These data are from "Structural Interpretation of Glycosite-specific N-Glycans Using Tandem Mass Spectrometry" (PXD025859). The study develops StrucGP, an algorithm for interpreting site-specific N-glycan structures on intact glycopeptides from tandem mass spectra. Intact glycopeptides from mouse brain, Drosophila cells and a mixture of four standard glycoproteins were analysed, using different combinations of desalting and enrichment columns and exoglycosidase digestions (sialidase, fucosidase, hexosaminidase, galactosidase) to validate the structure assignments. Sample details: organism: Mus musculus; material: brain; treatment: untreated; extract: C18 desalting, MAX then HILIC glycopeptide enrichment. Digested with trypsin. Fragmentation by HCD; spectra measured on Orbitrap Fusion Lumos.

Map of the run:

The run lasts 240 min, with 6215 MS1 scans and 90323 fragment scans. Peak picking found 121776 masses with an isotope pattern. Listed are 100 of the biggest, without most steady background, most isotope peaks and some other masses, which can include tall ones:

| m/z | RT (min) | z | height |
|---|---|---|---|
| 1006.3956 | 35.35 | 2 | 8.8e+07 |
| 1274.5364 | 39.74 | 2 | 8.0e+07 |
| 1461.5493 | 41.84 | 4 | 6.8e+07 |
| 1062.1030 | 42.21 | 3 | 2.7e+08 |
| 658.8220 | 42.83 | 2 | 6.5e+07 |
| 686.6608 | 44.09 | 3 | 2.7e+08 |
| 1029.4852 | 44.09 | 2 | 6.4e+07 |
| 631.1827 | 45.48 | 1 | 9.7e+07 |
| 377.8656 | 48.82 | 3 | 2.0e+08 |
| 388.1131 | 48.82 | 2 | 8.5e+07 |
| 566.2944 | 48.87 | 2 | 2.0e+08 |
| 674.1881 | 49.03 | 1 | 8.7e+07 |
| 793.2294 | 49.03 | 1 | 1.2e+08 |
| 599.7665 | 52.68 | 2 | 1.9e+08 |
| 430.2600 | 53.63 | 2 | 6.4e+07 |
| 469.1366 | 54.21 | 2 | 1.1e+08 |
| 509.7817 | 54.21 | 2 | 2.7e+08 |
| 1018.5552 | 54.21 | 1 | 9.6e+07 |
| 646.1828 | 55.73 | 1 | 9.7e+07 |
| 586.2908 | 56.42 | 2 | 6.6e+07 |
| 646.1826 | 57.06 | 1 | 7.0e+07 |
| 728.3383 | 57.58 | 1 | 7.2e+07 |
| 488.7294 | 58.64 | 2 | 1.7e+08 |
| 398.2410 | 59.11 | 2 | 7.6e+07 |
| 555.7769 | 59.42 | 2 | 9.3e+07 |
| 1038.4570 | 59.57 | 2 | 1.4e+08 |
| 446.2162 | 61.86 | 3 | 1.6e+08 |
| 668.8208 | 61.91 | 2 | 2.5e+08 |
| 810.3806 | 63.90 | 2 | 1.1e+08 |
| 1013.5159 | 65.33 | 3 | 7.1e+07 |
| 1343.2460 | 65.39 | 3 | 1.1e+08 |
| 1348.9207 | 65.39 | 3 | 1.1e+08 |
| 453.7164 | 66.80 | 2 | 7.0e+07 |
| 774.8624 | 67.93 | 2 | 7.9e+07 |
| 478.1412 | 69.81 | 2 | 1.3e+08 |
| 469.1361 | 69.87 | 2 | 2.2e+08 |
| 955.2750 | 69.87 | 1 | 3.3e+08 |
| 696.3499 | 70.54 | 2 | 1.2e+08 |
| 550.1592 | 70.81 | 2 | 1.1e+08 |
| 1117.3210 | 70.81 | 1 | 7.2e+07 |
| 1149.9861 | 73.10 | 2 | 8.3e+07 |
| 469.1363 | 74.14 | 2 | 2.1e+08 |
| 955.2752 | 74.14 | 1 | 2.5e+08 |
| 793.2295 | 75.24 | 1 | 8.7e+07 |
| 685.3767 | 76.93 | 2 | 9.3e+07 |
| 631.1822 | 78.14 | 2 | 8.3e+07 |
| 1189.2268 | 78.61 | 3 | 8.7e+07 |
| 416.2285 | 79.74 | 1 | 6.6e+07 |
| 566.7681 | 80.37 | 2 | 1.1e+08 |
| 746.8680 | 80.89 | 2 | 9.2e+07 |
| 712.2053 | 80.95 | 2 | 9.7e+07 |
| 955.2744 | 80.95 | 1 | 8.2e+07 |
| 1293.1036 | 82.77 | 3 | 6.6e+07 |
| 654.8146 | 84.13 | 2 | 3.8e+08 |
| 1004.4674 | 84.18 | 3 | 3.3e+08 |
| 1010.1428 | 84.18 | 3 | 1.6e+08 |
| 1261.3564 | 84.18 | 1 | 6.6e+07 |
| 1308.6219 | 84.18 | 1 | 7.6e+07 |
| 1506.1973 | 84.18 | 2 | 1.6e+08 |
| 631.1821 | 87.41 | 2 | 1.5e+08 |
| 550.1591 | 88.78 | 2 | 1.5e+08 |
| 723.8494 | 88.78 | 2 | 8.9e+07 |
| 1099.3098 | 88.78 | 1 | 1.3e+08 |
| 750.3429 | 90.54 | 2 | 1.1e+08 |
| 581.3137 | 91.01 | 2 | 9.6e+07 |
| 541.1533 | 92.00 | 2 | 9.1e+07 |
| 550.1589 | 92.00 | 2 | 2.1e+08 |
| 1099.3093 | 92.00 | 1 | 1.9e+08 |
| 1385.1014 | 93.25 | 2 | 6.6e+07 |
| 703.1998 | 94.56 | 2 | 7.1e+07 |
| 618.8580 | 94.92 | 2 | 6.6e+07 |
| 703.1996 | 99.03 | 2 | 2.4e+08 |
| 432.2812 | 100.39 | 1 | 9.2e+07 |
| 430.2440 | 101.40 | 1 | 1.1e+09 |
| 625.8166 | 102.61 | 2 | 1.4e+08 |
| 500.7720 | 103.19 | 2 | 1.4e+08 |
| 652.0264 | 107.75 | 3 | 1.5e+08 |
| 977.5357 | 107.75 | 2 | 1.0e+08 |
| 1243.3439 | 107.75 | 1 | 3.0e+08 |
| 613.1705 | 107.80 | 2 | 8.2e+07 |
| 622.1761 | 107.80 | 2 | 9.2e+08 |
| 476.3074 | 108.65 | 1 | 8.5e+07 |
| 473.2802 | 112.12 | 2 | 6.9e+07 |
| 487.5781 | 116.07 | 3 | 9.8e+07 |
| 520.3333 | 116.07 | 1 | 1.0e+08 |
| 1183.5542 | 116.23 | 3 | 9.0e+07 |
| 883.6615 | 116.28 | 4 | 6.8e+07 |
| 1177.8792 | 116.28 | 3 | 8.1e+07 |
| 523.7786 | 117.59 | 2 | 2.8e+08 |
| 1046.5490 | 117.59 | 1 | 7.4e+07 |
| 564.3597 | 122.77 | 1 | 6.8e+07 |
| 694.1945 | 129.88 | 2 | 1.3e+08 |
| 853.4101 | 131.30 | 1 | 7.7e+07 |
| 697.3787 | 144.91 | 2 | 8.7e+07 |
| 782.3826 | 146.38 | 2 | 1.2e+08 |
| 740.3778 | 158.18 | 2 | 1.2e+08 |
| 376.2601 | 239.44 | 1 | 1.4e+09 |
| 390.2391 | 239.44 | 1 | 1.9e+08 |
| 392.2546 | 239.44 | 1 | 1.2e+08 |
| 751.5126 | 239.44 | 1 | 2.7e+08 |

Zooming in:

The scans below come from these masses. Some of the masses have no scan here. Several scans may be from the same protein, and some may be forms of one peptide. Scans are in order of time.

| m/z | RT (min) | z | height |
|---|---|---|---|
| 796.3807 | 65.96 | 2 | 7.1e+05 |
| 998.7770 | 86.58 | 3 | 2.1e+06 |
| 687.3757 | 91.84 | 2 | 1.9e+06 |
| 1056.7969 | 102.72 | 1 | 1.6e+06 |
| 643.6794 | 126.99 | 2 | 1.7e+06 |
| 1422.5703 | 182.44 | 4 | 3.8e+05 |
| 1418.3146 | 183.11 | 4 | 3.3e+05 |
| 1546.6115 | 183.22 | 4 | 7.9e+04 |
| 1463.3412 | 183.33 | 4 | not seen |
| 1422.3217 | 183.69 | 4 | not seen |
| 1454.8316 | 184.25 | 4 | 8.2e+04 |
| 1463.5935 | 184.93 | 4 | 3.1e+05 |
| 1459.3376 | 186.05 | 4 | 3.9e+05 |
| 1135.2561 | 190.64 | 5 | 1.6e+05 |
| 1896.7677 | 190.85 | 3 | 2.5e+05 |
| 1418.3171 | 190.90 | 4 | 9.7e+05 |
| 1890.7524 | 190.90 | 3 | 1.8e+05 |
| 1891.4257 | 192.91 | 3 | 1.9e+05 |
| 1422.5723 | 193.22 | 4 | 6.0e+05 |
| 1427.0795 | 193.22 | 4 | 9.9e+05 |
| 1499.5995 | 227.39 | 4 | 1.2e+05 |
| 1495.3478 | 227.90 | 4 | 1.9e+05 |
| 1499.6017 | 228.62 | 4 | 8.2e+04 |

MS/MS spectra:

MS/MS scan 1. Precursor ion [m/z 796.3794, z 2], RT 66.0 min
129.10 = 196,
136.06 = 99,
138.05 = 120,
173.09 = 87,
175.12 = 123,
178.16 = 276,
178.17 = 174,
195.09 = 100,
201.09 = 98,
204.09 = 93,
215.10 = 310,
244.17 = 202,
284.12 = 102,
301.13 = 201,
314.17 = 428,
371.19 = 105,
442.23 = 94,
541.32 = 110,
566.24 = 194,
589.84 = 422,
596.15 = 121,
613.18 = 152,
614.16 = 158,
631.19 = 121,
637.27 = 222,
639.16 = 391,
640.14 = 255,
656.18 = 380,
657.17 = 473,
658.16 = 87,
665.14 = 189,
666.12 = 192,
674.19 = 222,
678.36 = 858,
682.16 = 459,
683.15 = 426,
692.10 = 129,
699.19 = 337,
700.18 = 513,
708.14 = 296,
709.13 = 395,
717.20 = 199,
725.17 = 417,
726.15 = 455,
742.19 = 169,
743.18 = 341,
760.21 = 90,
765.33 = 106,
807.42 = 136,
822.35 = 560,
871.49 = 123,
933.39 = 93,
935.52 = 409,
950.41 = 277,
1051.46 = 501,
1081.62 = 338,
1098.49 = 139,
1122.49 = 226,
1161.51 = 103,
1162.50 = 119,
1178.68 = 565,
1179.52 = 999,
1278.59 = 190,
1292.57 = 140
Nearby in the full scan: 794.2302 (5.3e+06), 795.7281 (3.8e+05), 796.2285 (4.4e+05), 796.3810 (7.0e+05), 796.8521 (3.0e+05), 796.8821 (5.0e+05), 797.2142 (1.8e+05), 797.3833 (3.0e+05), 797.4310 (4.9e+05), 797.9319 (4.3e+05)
Proposed sequence: VDVVGATQGQAGSC[+57.0215]SR [firm]
Protein: Eukaryotic translation initiation factor 4B (Eif4b, Q8BGD9)
Peaks accounted for:
y1 175.12
y5 566.24
y6 637.27
y7 765.33
y8 822.35
y9 950.41
y10 1051.46
y11 1122.49
y12 1179.52
y13 1278.59
b2 215.10
b3 314.17
y9-NH3 933.39
y12-H2O 1161.51
y12-NH3 1162.50
internal DVVG 371.19

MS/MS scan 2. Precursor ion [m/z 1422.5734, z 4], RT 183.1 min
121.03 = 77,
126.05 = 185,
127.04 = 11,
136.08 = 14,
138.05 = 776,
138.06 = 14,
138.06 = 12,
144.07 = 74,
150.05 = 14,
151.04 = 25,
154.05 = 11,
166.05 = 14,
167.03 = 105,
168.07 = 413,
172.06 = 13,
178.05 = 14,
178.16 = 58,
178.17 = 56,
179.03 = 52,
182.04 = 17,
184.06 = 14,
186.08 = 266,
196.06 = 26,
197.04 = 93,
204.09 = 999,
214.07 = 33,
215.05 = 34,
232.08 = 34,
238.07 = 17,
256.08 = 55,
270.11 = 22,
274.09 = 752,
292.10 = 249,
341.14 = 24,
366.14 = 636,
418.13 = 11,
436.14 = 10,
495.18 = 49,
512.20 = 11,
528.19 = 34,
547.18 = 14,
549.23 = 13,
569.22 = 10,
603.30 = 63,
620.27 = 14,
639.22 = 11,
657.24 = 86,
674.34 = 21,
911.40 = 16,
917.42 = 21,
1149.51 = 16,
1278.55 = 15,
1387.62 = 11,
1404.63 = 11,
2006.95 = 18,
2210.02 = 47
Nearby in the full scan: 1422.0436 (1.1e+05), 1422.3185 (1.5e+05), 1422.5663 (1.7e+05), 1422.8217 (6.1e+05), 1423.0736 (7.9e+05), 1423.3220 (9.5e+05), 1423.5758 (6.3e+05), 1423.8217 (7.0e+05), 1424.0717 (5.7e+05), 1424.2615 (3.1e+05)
Proposed sequence: AVISMLNETMNEAPEETK with an N-glycan of about 3680 Da, composition not settled [good]
Protein: Excitatory amino acid transporter 2 (Slc1a2, P43006)
Peaks accounted for:
y5 603.30
y6 674.34
y8 917.42
y10 1149.51
y11 1278.55
b13 1404.63
b13-NH3 1387.62
HexNAc fragment oxonium 138.05
HexNAc fragment oxonium 144.07
HexNAc-2H2O oxonium 168.07
HexNAc-H2O oxonium 186.08
HexNAc oxonium 204.09
NeuAc-H2O oxonium 274.09
NeuAc oxonium 292.10
HexHexNAc oxonium 366.14
HexHexNAcFuc oxonium 512.20
Hex2HexNAc oxonium 528.19
HexHexNAcNeuAc oxonium 657.24
Y0 2006.95
Y1 2210.02

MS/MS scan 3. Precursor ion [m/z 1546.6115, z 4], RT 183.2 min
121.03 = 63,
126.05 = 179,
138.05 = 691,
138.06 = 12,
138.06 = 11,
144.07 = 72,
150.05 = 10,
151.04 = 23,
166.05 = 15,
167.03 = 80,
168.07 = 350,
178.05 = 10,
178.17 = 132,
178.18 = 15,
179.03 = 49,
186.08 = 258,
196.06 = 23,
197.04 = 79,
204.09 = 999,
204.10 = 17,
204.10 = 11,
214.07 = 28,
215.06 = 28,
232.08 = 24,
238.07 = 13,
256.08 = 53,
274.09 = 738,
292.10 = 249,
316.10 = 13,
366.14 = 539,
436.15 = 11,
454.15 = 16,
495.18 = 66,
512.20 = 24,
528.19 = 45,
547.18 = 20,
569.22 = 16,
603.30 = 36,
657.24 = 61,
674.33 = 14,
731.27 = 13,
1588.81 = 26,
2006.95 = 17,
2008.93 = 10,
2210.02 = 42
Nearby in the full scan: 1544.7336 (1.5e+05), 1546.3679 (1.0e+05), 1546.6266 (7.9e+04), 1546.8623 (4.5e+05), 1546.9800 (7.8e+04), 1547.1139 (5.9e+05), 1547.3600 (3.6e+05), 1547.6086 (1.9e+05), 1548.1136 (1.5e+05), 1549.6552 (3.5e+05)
Proposed sequence: unassigned

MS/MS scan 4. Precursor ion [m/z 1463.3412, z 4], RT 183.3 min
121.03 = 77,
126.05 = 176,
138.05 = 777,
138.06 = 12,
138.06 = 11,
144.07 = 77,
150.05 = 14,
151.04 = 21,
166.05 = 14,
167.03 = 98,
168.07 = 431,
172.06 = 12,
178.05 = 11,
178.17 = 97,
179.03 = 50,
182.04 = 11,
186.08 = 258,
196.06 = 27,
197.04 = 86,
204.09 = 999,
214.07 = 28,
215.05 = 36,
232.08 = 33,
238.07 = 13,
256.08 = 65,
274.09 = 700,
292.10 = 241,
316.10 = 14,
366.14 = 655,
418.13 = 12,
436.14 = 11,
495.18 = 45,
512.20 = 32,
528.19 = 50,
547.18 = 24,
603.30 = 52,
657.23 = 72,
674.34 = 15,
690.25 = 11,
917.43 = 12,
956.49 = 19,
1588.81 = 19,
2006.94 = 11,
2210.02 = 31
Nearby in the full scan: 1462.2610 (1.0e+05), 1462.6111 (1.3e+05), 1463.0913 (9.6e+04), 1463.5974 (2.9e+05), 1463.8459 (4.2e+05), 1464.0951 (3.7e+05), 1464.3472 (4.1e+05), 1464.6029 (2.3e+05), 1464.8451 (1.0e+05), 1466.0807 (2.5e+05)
Proposed sequence: unidentified

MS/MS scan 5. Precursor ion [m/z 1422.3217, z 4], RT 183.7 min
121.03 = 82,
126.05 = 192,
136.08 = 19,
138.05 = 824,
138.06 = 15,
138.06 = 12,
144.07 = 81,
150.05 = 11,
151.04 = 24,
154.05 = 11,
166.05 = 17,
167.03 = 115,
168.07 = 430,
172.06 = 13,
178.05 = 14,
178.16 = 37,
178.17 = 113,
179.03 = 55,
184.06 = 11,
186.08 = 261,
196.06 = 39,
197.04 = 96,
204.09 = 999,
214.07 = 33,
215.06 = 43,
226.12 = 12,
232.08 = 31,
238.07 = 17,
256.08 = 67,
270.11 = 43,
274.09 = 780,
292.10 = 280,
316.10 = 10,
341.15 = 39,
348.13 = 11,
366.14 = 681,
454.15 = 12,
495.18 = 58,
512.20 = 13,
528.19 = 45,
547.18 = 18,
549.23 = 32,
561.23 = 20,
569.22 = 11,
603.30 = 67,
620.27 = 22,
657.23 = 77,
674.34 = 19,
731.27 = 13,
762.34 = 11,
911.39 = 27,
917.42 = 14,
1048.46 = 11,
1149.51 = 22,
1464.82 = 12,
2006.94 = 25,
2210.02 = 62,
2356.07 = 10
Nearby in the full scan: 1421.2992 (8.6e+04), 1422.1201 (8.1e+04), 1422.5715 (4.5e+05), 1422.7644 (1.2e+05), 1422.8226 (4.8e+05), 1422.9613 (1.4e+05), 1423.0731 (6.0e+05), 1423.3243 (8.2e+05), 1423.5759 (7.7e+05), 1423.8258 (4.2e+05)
Proposed sequence: AVISMLNETMNEAPEETK carrying about 3679 Da of N-glycan of unsettled composition [good]
Protein: Excitatory amino acid transporter 2 (Slc1a2, P43006)
Peaks accounted for:
y5 603.30
y6 674.34
y8 917.42
y9 1048.46
y10 1149.51
HexNAc fragment oxonium 138.05
HexNAc fragment oxonium 144.07
HexNAc-2H2O oxonium 168.07
HexNAc-H2O oxonium 186.08
HexNAc oxonium 204.09
NeuAc-H2O oxonium 274.09
NeuAc oxonium 292.10
HexHexNAc oxonium 366.14
Hex2HexNAc oxonium 528.19
HexHexNAcNeuAc oxonium 657.23
Y0 2006.94
Y1 2210.02

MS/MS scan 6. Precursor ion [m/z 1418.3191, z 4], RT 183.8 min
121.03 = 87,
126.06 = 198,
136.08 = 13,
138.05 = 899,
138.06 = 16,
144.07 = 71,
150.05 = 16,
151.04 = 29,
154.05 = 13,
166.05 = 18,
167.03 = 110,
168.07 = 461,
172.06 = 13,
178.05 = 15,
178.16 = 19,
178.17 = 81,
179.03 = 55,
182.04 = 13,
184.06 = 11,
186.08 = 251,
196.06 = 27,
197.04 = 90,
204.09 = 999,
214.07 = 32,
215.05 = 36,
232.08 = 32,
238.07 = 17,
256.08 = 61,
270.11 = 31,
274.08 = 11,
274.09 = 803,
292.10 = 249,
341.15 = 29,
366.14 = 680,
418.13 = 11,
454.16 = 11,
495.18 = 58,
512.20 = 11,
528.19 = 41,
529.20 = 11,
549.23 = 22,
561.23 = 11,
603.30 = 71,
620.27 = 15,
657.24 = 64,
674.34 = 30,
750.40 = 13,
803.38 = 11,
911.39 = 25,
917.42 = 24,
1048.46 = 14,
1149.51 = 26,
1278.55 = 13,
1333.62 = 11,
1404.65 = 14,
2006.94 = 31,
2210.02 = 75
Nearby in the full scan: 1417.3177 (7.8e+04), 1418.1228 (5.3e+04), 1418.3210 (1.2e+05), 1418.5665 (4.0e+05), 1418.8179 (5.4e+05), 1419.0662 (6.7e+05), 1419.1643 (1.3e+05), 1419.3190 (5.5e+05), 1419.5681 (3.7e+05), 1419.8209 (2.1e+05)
Proposed sequence: AVISMLN[+3663.2856]ETMNEAPEETK [good]
Protein: Excitatory amino acid transporter 2 (Slc1a2, P43006)
Peaks accounted for:
y5 603.30
y6 674.34
y7 803.38
y8 917.42
y9 1048.46
y10 1149.51
y11 1278.55
b12 1333.62
b13 1404.65
HexNAc fragment oxonium 138.05
HexNAc fragment oxonium 144.07
HexNAc-2H2O oxonium 168.07
HexNAc-H2O oxonium 186.08
HexNAc oxonium 204.09
NeuAc-H2O oxonium 274.09
NeuAc oxonium 292.10
HexHexNAc oxonium 366.14
HexHexNAcFuc oxonium 512.20
Hex2HexNAc oxonium 528.19
HexHexNAcNeuAc oxonium 657.24
Y0 2006.94
Y1 2210.02

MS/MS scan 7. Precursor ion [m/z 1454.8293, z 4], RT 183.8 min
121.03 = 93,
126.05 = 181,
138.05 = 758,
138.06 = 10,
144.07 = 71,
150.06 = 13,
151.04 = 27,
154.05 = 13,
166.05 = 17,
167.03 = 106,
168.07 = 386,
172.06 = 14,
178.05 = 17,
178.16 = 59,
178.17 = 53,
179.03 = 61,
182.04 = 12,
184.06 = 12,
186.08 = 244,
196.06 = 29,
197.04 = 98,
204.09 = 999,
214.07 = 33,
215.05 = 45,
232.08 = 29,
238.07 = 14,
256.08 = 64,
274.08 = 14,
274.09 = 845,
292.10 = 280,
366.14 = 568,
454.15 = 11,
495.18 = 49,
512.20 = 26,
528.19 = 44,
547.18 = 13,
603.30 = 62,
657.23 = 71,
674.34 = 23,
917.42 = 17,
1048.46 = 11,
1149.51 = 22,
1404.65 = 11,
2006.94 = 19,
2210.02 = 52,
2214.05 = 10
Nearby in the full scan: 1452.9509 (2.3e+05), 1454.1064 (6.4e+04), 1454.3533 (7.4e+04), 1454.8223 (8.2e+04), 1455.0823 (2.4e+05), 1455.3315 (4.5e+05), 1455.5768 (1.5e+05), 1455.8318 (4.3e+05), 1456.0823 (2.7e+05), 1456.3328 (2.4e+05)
Proposed sequence: AVISMLNETMNEAPEETK with an N-glycan of about 3809 Da, composition not settled [good]
Protein: Excitatory amino acid transporter 2 (Slc1a2, P43006)
Peaks accounted for:
y5 603.30
y6 674.34
y8 917.42
y9 1048.46
y10 1149.51
b13 1404.65
HexNAc fragment oxonium 138.05
HexNAc fragment oxonium 144.07
HexNAc-2H2O oxonium 168.07
HexNAc-H2O oxonium 186.08
HexNAc oxonium 204.09
NeuAc-H2O oxonium 274.09
NeuAc oxonium 292.10
HexHexNAc oxonium 366.14
HexHexNAcFuc oxonium 512.20
Hex2HexNAc oxonium 528.19
HexHexNAcNeuAc oxonium 657.23
Y0 2006.94
Y1 2210.02

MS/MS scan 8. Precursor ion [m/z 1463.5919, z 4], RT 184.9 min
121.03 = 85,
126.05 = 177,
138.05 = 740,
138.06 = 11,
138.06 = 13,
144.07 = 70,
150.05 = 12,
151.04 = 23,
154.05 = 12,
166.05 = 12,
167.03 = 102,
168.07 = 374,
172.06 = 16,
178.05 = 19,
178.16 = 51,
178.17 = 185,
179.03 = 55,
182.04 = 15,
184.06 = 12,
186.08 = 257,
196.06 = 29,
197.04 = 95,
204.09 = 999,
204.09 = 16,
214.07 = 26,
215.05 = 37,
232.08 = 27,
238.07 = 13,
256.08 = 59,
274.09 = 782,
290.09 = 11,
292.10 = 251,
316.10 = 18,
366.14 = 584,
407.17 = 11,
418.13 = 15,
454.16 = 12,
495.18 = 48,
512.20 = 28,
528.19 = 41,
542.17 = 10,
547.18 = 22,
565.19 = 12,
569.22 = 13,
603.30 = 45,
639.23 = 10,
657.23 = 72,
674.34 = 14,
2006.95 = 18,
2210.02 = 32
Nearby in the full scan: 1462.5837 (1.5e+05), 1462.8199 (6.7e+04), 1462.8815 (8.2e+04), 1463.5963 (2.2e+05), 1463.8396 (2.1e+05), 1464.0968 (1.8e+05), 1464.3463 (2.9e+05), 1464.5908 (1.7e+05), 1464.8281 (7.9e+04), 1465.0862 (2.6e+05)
Proposed sequence: unassigned

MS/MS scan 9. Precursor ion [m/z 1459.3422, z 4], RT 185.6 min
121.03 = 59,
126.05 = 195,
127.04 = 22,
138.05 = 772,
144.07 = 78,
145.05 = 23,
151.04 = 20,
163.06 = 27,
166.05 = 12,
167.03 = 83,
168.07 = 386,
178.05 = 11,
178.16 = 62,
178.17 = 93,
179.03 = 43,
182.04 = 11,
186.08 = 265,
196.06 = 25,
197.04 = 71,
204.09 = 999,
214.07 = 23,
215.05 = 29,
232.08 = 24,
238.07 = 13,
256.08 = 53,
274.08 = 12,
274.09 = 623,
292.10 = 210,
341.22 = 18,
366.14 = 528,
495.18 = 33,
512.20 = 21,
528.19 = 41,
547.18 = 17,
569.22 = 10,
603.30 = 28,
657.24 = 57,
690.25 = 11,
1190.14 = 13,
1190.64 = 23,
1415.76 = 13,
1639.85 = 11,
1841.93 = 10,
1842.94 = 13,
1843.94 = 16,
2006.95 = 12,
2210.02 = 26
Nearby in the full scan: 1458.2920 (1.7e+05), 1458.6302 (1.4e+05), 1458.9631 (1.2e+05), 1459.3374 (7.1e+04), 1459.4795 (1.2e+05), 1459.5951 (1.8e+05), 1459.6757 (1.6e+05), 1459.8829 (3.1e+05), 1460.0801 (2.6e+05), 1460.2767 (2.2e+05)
Proposed sequence: none found

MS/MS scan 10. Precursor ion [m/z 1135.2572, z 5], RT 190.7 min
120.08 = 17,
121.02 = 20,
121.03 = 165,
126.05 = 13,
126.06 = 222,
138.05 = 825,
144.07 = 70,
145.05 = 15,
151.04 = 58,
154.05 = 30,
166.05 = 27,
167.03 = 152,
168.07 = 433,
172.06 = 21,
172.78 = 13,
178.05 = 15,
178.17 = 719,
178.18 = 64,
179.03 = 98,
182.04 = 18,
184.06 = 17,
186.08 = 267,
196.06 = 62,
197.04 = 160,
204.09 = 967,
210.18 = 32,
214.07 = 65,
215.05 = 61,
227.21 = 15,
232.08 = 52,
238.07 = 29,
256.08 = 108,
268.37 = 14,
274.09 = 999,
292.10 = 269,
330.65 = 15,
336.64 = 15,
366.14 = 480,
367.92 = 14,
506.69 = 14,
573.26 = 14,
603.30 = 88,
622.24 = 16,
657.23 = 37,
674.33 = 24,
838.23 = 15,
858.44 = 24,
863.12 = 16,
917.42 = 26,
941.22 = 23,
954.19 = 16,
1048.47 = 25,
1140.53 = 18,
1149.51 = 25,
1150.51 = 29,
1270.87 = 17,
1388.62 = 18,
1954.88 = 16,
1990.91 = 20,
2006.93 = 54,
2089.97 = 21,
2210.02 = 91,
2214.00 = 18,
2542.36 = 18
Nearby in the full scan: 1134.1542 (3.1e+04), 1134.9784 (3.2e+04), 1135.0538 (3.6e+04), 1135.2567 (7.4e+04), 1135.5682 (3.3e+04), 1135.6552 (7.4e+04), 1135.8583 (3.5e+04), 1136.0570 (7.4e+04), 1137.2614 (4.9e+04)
Proposed sequence: AVISMLNETMNEAPEETK plus an N-glycan near 3664 Da; its composition is open, taking the precursor as the M+1 isotope peak [good]
Protein: Excitatory amino acid transporter 2 (Slc1a2, P43006)
Peaks accounted for:
y5 603.30
y6 674.33
y8 917.42
y9 1048.47
y10 1149.51
b8 858.44
HexNAc fragment oxonium 138.05
HexNAc fragment oxonium 144.07
HexNAc-2H2O oxonium 168.07
HexNAc-H2O oxonium 186.08
HexNAc oxonium 204.09
NeuAc-H2O oxonium 274.09
NeuAc oxonium 292.10
HexHexNAc oxonium 366.14
HexHexNAcNeuAc oxonium 657.23
Y0 2006.93
Y1 2210.02
y10 13C 1150.51

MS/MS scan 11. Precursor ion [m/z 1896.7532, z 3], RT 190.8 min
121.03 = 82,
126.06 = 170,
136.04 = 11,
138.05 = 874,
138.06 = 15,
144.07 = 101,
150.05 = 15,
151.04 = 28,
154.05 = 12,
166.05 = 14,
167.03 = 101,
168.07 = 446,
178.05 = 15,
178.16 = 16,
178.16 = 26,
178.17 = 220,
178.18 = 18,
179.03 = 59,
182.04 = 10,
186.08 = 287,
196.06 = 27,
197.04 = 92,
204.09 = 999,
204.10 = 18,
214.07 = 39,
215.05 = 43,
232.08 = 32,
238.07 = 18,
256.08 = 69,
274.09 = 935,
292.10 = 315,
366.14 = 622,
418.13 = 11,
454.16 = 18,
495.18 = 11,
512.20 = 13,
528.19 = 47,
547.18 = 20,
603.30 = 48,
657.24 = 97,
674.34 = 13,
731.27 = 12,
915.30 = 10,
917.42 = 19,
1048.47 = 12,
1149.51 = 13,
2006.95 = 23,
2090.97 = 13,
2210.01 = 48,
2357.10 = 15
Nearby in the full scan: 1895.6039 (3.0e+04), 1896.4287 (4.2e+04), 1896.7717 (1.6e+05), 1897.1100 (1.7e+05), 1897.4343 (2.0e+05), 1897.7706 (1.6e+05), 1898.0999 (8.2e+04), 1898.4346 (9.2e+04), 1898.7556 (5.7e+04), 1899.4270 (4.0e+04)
Proposed sequence: AVISMLNETMNEAPEETK carrying about 3680 Da of N-glycan of unsettled composition, taking the precursor as the M+1 isotope peak [good]
Protein: Excitatory amino acid transporter 2 (Slc1a2, P43006)
Peaks accounted for:
y5 603.30
y6 674.34
y8 917.42
y9 1048.47
y10 1149.51
HexNAc fragment oxonium 138.05
HexNAc fragment oxonium 144.07
HexNAc-2H2O oxonium 168.07
HexNAc-H2O oxonium 186.08
HexNAc oxonium 204.09
NeuAc-H2O oxonium 274.09
NeuAc oxonium 292.10
HexHexNAc oxonium 366.14
HexHexNAcFuc oxonium 512.20
Hex2HexNAc oxonium 528.19
HexHexNAcNeuAc oxonium 657.24
Y0 2006.95
Y1 2210.01

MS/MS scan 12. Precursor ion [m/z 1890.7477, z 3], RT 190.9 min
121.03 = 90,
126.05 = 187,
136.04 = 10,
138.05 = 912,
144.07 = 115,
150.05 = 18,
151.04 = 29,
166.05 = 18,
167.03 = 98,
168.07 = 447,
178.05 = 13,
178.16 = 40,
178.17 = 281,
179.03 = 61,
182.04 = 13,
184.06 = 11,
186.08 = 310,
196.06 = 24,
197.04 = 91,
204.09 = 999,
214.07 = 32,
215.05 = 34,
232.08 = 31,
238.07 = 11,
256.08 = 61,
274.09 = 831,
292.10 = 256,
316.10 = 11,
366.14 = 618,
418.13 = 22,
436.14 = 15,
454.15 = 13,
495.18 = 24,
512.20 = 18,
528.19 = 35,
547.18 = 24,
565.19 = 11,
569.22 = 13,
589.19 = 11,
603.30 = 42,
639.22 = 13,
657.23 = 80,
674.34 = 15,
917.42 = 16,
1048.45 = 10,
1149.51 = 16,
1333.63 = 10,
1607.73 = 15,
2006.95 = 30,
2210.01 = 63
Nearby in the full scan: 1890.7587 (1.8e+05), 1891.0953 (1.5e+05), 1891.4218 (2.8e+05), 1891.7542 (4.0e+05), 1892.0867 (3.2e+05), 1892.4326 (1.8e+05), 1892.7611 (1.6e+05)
Proposed sequence: AVISMLN[+3663.2856]ETMNEAPEETK [good]
Protein: Excitatory amino acid transporter 2 (Slc1a2, P43006)
Peaks accounted for:
y5 603.30
y6 674.34
y8 917.42
y9 1048.45
y10 1149.51
b12 1333.63
HexNAc fragment oxonium 138.05
HexNAc fragment oxonium 144.07
HexNAc-2H2O oxonium 168.07
HexNAc-H2O oxonium 186.08
HexNAc oxonium 204.09
NeuAc-H2O oxonium 274.09
NeuAc oxonium 292.10
HexHexNAc oxonium 366.14
HexHexNAcFuc oxonium 512.20
Hex2HexNAc oxonium 528.19
HexHexNAcNeuAc oxonium 657.23
Y0 2006.95
Y1 2210.01

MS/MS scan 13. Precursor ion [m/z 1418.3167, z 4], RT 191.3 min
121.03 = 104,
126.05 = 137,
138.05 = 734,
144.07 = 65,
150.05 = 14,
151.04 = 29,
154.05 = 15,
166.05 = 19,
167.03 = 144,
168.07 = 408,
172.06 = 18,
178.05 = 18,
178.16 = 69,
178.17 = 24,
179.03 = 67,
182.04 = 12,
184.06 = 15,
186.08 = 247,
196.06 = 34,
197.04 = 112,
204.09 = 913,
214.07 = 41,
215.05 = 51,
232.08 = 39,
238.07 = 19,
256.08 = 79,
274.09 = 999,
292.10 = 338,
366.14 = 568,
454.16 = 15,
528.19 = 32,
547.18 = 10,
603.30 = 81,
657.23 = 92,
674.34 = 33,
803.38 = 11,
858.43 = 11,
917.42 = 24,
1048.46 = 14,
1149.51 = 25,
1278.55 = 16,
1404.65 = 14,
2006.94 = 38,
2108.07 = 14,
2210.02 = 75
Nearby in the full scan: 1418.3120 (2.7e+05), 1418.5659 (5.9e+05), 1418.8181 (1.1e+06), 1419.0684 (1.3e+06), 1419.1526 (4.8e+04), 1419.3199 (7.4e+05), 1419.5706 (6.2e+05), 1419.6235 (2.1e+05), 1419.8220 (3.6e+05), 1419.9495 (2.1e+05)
Proposed sequence: AVISMLNETMNEAPEETK plus an N-glycan near 3663 Da; its composition is open [good]
Protein: Excitatory amino acid transporter 2 (Slc1a2, P43006)
Peaks accounted for:
y5 603.30
y6 674.34
y7 803.38
y8 917.42
y9 1048.46
y10 1149.51
y11 1278.55
b8 858.43
b13 1404.65
HexNAc fragment oxonium 138.05
HexNAc fragment oxonium 144.07
HexNAc-2H2O oxonium 168.07
HexNAc-H2O oxonium 186.08
HexNAc oxonium 204.09
NeuAc-H2O oxonium 274.09
NeuAc oxonium 292.10
HexHexNAc oxonium 366.14
Hex2HexNAc oxonium 528.19
HexHexNAcNeuAc oxonium 657.23
Y0 2006.94
Y1 2210.02

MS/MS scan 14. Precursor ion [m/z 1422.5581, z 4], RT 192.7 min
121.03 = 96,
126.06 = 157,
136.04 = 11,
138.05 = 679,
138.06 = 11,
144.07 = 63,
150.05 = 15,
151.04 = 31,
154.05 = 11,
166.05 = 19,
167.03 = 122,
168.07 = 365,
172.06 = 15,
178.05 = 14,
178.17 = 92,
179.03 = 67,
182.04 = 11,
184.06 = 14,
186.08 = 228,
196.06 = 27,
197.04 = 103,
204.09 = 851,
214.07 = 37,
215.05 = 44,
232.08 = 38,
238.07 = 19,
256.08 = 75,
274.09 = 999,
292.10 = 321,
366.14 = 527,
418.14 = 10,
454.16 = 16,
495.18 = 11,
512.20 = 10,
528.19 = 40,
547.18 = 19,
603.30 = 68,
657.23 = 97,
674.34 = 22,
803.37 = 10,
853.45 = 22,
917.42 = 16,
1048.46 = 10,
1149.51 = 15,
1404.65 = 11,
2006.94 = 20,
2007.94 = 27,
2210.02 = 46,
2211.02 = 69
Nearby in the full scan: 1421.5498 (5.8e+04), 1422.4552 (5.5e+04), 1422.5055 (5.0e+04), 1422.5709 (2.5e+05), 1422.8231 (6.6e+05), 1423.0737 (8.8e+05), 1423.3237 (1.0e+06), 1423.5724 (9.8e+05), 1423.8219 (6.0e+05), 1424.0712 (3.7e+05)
Proposed sequence: AVISMLNETMNEAPEETK, glycosylated (about 3680 Da of glycan, composition uncertain) [good]
Protein: Excitatory amino acid transporter 2 (Slc1a2, P43006)
Peaks accounted for:
y5 603.30
y6 674.34
y7 803.37
y8 917.42
y9 1048.46
y10 1149.51
b13 1404.65
HexNAc fragment oxonium 138.05
HexNAc fragment oxonium 144.07
HexNAc-2H2O oxonium 168.07
HexNAc-H2O oxonium 186.08
HexNAc oxonium 204.09
NeuAc-H2O oxonium 274.09
NeuAc oxonium 292.10
HexHexNAc oxonium 366.14
HexHexNAcFuc oxonium 512.20
Hex2HexNAc oxonium 528.19
HexHexNAcNeuAc oxonium 657.23
Y0 2006.94
Y1 2210.02
Y0 13C 2007.94
Y1 13C 2211.02

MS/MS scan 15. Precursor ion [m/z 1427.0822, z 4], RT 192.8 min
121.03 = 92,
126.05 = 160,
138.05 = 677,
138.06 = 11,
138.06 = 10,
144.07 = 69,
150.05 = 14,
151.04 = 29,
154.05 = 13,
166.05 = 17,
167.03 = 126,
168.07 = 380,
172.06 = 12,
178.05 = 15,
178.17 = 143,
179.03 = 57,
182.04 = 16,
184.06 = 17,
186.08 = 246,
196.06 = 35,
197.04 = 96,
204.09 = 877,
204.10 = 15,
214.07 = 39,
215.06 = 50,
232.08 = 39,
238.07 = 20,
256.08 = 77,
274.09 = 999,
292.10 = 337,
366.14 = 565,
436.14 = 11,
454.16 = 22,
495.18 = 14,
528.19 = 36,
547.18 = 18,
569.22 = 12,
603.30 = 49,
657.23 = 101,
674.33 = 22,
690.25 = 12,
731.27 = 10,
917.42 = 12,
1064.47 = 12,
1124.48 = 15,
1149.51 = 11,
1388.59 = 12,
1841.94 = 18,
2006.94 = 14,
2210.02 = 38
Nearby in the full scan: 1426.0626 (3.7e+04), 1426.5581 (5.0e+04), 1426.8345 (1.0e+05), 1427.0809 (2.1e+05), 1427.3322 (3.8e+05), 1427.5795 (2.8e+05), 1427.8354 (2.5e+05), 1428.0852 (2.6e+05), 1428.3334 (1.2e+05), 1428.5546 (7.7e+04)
Proposed sequence: AVISMLNETMNEAPEETK carrying about 3697 Da of N-glycan of unsettled composition, taking the precursor as the M+1 isotope peak [good]
Protein: Excitatory amino acid transporter 2 (Slc1a2, P43006)
Peaks accounted for:
y5 603.30
y6 674.33
y8 917.42
y10 1149.51
HexNAc fragment oxonium 138.05
HexNAc fragment oxonium 144.07
HexNAc-2H2O oxonium 168.07
HexNAc-H2O oxonium 186.08
HexNAc oxonium 204.09
NeuAc-H2O oxonium 274.09
NeuAc oxonium 292.10
HexHexNAc oxonium 366.14
Hex2HexNAc oxonium 528.19
HexHexNAcNeuAc oxonium 657.23
Y0 2006.94
Y1 2210.02

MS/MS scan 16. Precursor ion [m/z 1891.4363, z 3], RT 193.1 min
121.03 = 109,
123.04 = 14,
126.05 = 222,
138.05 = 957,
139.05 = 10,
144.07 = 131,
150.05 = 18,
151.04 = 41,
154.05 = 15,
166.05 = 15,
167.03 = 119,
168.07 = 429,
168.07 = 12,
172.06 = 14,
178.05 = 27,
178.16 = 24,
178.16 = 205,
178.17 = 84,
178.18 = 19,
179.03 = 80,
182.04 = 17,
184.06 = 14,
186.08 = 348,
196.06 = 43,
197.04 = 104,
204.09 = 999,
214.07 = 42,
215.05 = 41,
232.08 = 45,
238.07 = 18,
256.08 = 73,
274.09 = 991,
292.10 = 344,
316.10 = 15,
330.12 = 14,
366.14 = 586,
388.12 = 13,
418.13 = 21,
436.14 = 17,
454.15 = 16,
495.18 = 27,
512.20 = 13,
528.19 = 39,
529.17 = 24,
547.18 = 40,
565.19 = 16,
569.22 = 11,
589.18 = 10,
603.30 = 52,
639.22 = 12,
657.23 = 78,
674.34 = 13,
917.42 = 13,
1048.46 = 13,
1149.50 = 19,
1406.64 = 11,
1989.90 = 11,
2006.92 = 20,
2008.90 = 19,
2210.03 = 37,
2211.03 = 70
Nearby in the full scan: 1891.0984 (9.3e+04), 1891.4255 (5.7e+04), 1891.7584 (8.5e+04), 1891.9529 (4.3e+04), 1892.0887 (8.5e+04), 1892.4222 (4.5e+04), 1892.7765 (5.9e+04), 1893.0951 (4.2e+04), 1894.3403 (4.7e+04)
Proposed sequence: not identified

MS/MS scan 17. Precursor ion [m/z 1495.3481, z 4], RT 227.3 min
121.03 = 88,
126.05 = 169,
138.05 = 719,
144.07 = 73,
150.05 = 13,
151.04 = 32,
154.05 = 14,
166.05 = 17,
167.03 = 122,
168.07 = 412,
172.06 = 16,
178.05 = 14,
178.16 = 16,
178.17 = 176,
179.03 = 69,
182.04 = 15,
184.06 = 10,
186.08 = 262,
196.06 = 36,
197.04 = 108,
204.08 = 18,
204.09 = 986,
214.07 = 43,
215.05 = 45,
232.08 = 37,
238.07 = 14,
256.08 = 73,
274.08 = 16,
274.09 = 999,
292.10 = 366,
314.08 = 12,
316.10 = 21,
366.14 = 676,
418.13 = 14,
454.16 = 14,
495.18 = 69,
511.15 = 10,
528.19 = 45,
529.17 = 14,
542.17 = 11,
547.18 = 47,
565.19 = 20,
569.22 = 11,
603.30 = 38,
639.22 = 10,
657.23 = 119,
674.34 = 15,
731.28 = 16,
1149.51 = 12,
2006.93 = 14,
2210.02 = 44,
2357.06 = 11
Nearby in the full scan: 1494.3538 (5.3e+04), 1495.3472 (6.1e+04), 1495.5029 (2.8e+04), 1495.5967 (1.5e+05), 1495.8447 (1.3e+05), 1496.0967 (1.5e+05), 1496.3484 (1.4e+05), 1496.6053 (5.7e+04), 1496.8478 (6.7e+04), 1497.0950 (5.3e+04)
Proposed sequence: no confident match

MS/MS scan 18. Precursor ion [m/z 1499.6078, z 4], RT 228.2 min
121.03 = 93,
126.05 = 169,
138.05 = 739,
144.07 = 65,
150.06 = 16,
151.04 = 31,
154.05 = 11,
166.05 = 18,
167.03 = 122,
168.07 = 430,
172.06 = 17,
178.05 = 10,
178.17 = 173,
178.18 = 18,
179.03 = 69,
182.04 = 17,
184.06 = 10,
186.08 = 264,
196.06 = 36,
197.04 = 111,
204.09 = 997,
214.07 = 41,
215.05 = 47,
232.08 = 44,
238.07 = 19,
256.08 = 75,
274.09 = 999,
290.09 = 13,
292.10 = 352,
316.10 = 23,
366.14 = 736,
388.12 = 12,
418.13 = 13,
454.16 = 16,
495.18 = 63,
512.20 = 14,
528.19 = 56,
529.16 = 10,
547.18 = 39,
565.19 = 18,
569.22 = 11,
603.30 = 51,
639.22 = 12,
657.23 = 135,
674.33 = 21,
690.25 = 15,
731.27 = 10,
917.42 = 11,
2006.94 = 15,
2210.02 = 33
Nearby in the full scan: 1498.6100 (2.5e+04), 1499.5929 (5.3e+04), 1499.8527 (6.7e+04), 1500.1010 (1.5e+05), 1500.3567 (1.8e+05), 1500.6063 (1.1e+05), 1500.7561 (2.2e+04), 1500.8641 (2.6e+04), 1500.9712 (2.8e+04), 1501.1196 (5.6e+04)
Proposed sequence: not identified

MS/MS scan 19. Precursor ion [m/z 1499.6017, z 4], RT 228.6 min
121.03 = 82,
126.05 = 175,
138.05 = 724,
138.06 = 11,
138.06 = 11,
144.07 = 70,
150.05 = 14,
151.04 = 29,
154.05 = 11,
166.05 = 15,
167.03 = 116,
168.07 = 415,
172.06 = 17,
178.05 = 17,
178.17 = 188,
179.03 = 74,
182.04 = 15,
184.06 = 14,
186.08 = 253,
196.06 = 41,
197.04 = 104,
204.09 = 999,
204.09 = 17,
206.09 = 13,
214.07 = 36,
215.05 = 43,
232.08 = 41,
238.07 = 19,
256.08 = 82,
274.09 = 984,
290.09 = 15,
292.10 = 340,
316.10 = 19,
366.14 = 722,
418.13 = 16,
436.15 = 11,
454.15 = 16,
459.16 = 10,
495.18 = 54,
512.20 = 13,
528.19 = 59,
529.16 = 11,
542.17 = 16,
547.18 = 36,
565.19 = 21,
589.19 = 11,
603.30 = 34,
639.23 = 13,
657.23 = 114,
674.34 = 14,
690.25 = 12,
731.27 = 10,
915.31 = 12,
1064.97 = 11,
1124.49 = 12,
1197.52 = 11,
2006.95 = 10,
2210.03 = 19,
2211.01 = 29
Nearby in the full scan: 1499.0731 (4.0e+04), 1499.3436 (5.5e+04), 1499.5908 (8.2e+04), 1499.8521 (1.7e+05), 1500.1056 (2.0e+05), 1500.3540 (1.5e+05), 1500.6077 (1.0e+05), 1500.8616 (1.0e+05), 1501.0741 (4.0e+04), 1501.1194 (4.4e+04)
Proposed sequence: none found

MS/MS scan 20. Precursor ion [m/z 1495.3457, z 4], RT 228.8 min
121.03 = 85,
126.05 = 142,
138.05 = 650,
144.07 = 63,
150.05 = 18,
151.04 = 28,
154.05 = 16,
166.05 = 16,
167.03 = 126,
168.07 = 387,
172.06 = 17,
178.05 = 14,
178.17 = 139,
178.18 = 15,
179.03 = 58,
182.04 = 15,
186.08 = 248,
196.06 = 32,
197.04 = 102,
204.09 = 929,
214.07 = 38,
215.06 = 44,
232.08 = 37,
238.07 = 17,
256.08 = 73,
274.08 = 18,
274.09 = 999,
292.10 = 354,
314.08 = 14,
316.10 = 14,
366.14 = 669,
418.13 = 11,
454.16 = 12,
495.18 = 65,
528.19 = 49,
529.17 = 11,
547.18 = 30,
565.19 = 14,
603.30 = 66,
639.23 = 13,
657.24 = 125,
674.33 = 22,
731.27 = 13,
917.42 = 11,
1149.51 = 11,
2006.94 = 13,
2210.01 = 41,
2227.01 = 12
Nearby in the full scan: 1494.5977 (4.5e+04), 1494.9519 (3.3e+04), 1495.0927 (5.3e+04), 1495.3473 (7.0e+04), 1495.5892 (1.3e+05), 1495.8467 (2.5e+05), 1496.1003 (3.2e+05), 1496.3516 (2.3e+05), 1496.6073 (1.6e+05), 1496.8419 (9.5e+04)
Proposed sequence: AVISMLNETMNEAPEETK plus an N-glycan near 3971 Da; its composition is open [good]
Protein: Excitatory amino acid transporter 2 (Slc1a2, P43006)
Peaks accounted for:
y5 603.30
y6 674.33
y8 917.42
y10 1149.51
HexNAc fragment oxonium 138.05
HexNAc fragment oxonium 144.07
HexNAc-2H2O oxonium 168.07
HexNAc-H2O oxonium 186.08
HexNAc oxonium 204.09
NeuAc-H2O oxonium 274.09
NeuAc oxonium 292.10
HexHexNAc oxonium 366.14
Hex2HexNAc oxonium 528.19
HexHexNAcNeuAc oxonium 657.24
Y0 2006.94
Y1 2210.01

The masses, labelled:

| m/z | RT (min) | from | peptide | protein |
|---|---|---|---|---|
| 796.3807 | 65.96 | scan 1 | VDVVGATQGQAGSC[+57.0215]SR | Eif4b |
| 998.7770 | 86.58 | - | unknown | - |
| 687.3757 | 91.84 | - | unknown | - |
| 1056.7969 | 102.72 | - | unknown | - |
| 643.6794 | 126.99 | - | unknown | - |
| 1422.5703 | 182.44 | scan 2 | AVISMLNETMNEAPEETK with an N-glycan of about 3680 Da, composition not settled | Slc1a2 |
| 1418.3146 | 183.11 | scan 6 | AVISMLN[+3663.2856]ETMNEAPEETK | Slc1a2 |
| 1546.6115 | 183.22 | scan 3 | unknown | - |
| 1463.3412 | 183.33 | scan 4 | unknown | - |
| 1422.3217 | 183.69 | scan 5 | AVISMLNETMNEAPEETK plus an N-glycan near 3679 Da; its composition is open | Slc1a2 |
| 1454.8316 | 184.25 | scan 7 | AVISMLNETMNEAPEETK carrying about 3809 Da of N-glycan of unsettled composition | Slc1a2 |
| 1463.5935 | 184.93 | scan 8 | unknown | - |
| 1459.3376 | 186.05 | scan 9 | unknown | - |
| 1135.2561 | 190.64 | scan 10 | AVISMLNETMNEAPEETK plus an N-glycan near 3664 Da; its composition is open, taking the precursor as the M+1 isotope peak | Slc1a2 |
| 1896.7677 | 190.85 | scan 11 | AVISMLNETMNEAPEETK with an N-glycan of about 3680 Da, composition not settled, taking the precursor as the M+1 isotope peak | Slc1a2 |
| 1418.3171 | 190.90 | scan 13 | AVISMLNETMNEAPEETK plus an N-glycan near 3663 Da; its composition is open | Slc1a2 |
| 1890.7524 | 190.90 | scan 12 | AVISMLN[+3663.2856]ETMNEAPEETK | Slc1a2 |
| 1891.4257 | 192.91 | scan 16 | unknown | - |
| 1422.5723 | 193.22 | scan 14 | AVISMLNETMNEAPEETK, glycosylated (about 3680 Da of glycan, composition uncertain) | Slc1a2 |
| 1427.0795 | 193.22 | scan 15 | AVISMLNETMNEAPEETK plus an N-glycan near 3697 Da; its composition is open, taking the precursor as the M+1 isotope peak | Slc1a2 |
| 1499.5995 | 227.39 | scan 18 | unknown | - |
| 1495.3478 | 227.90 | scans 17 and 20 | AVISMLNETMNEAPEETK plus an N-glycan near 3971 Da; its composition is open | Slc1a2 |
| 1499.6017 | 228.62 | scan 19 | unknown | - |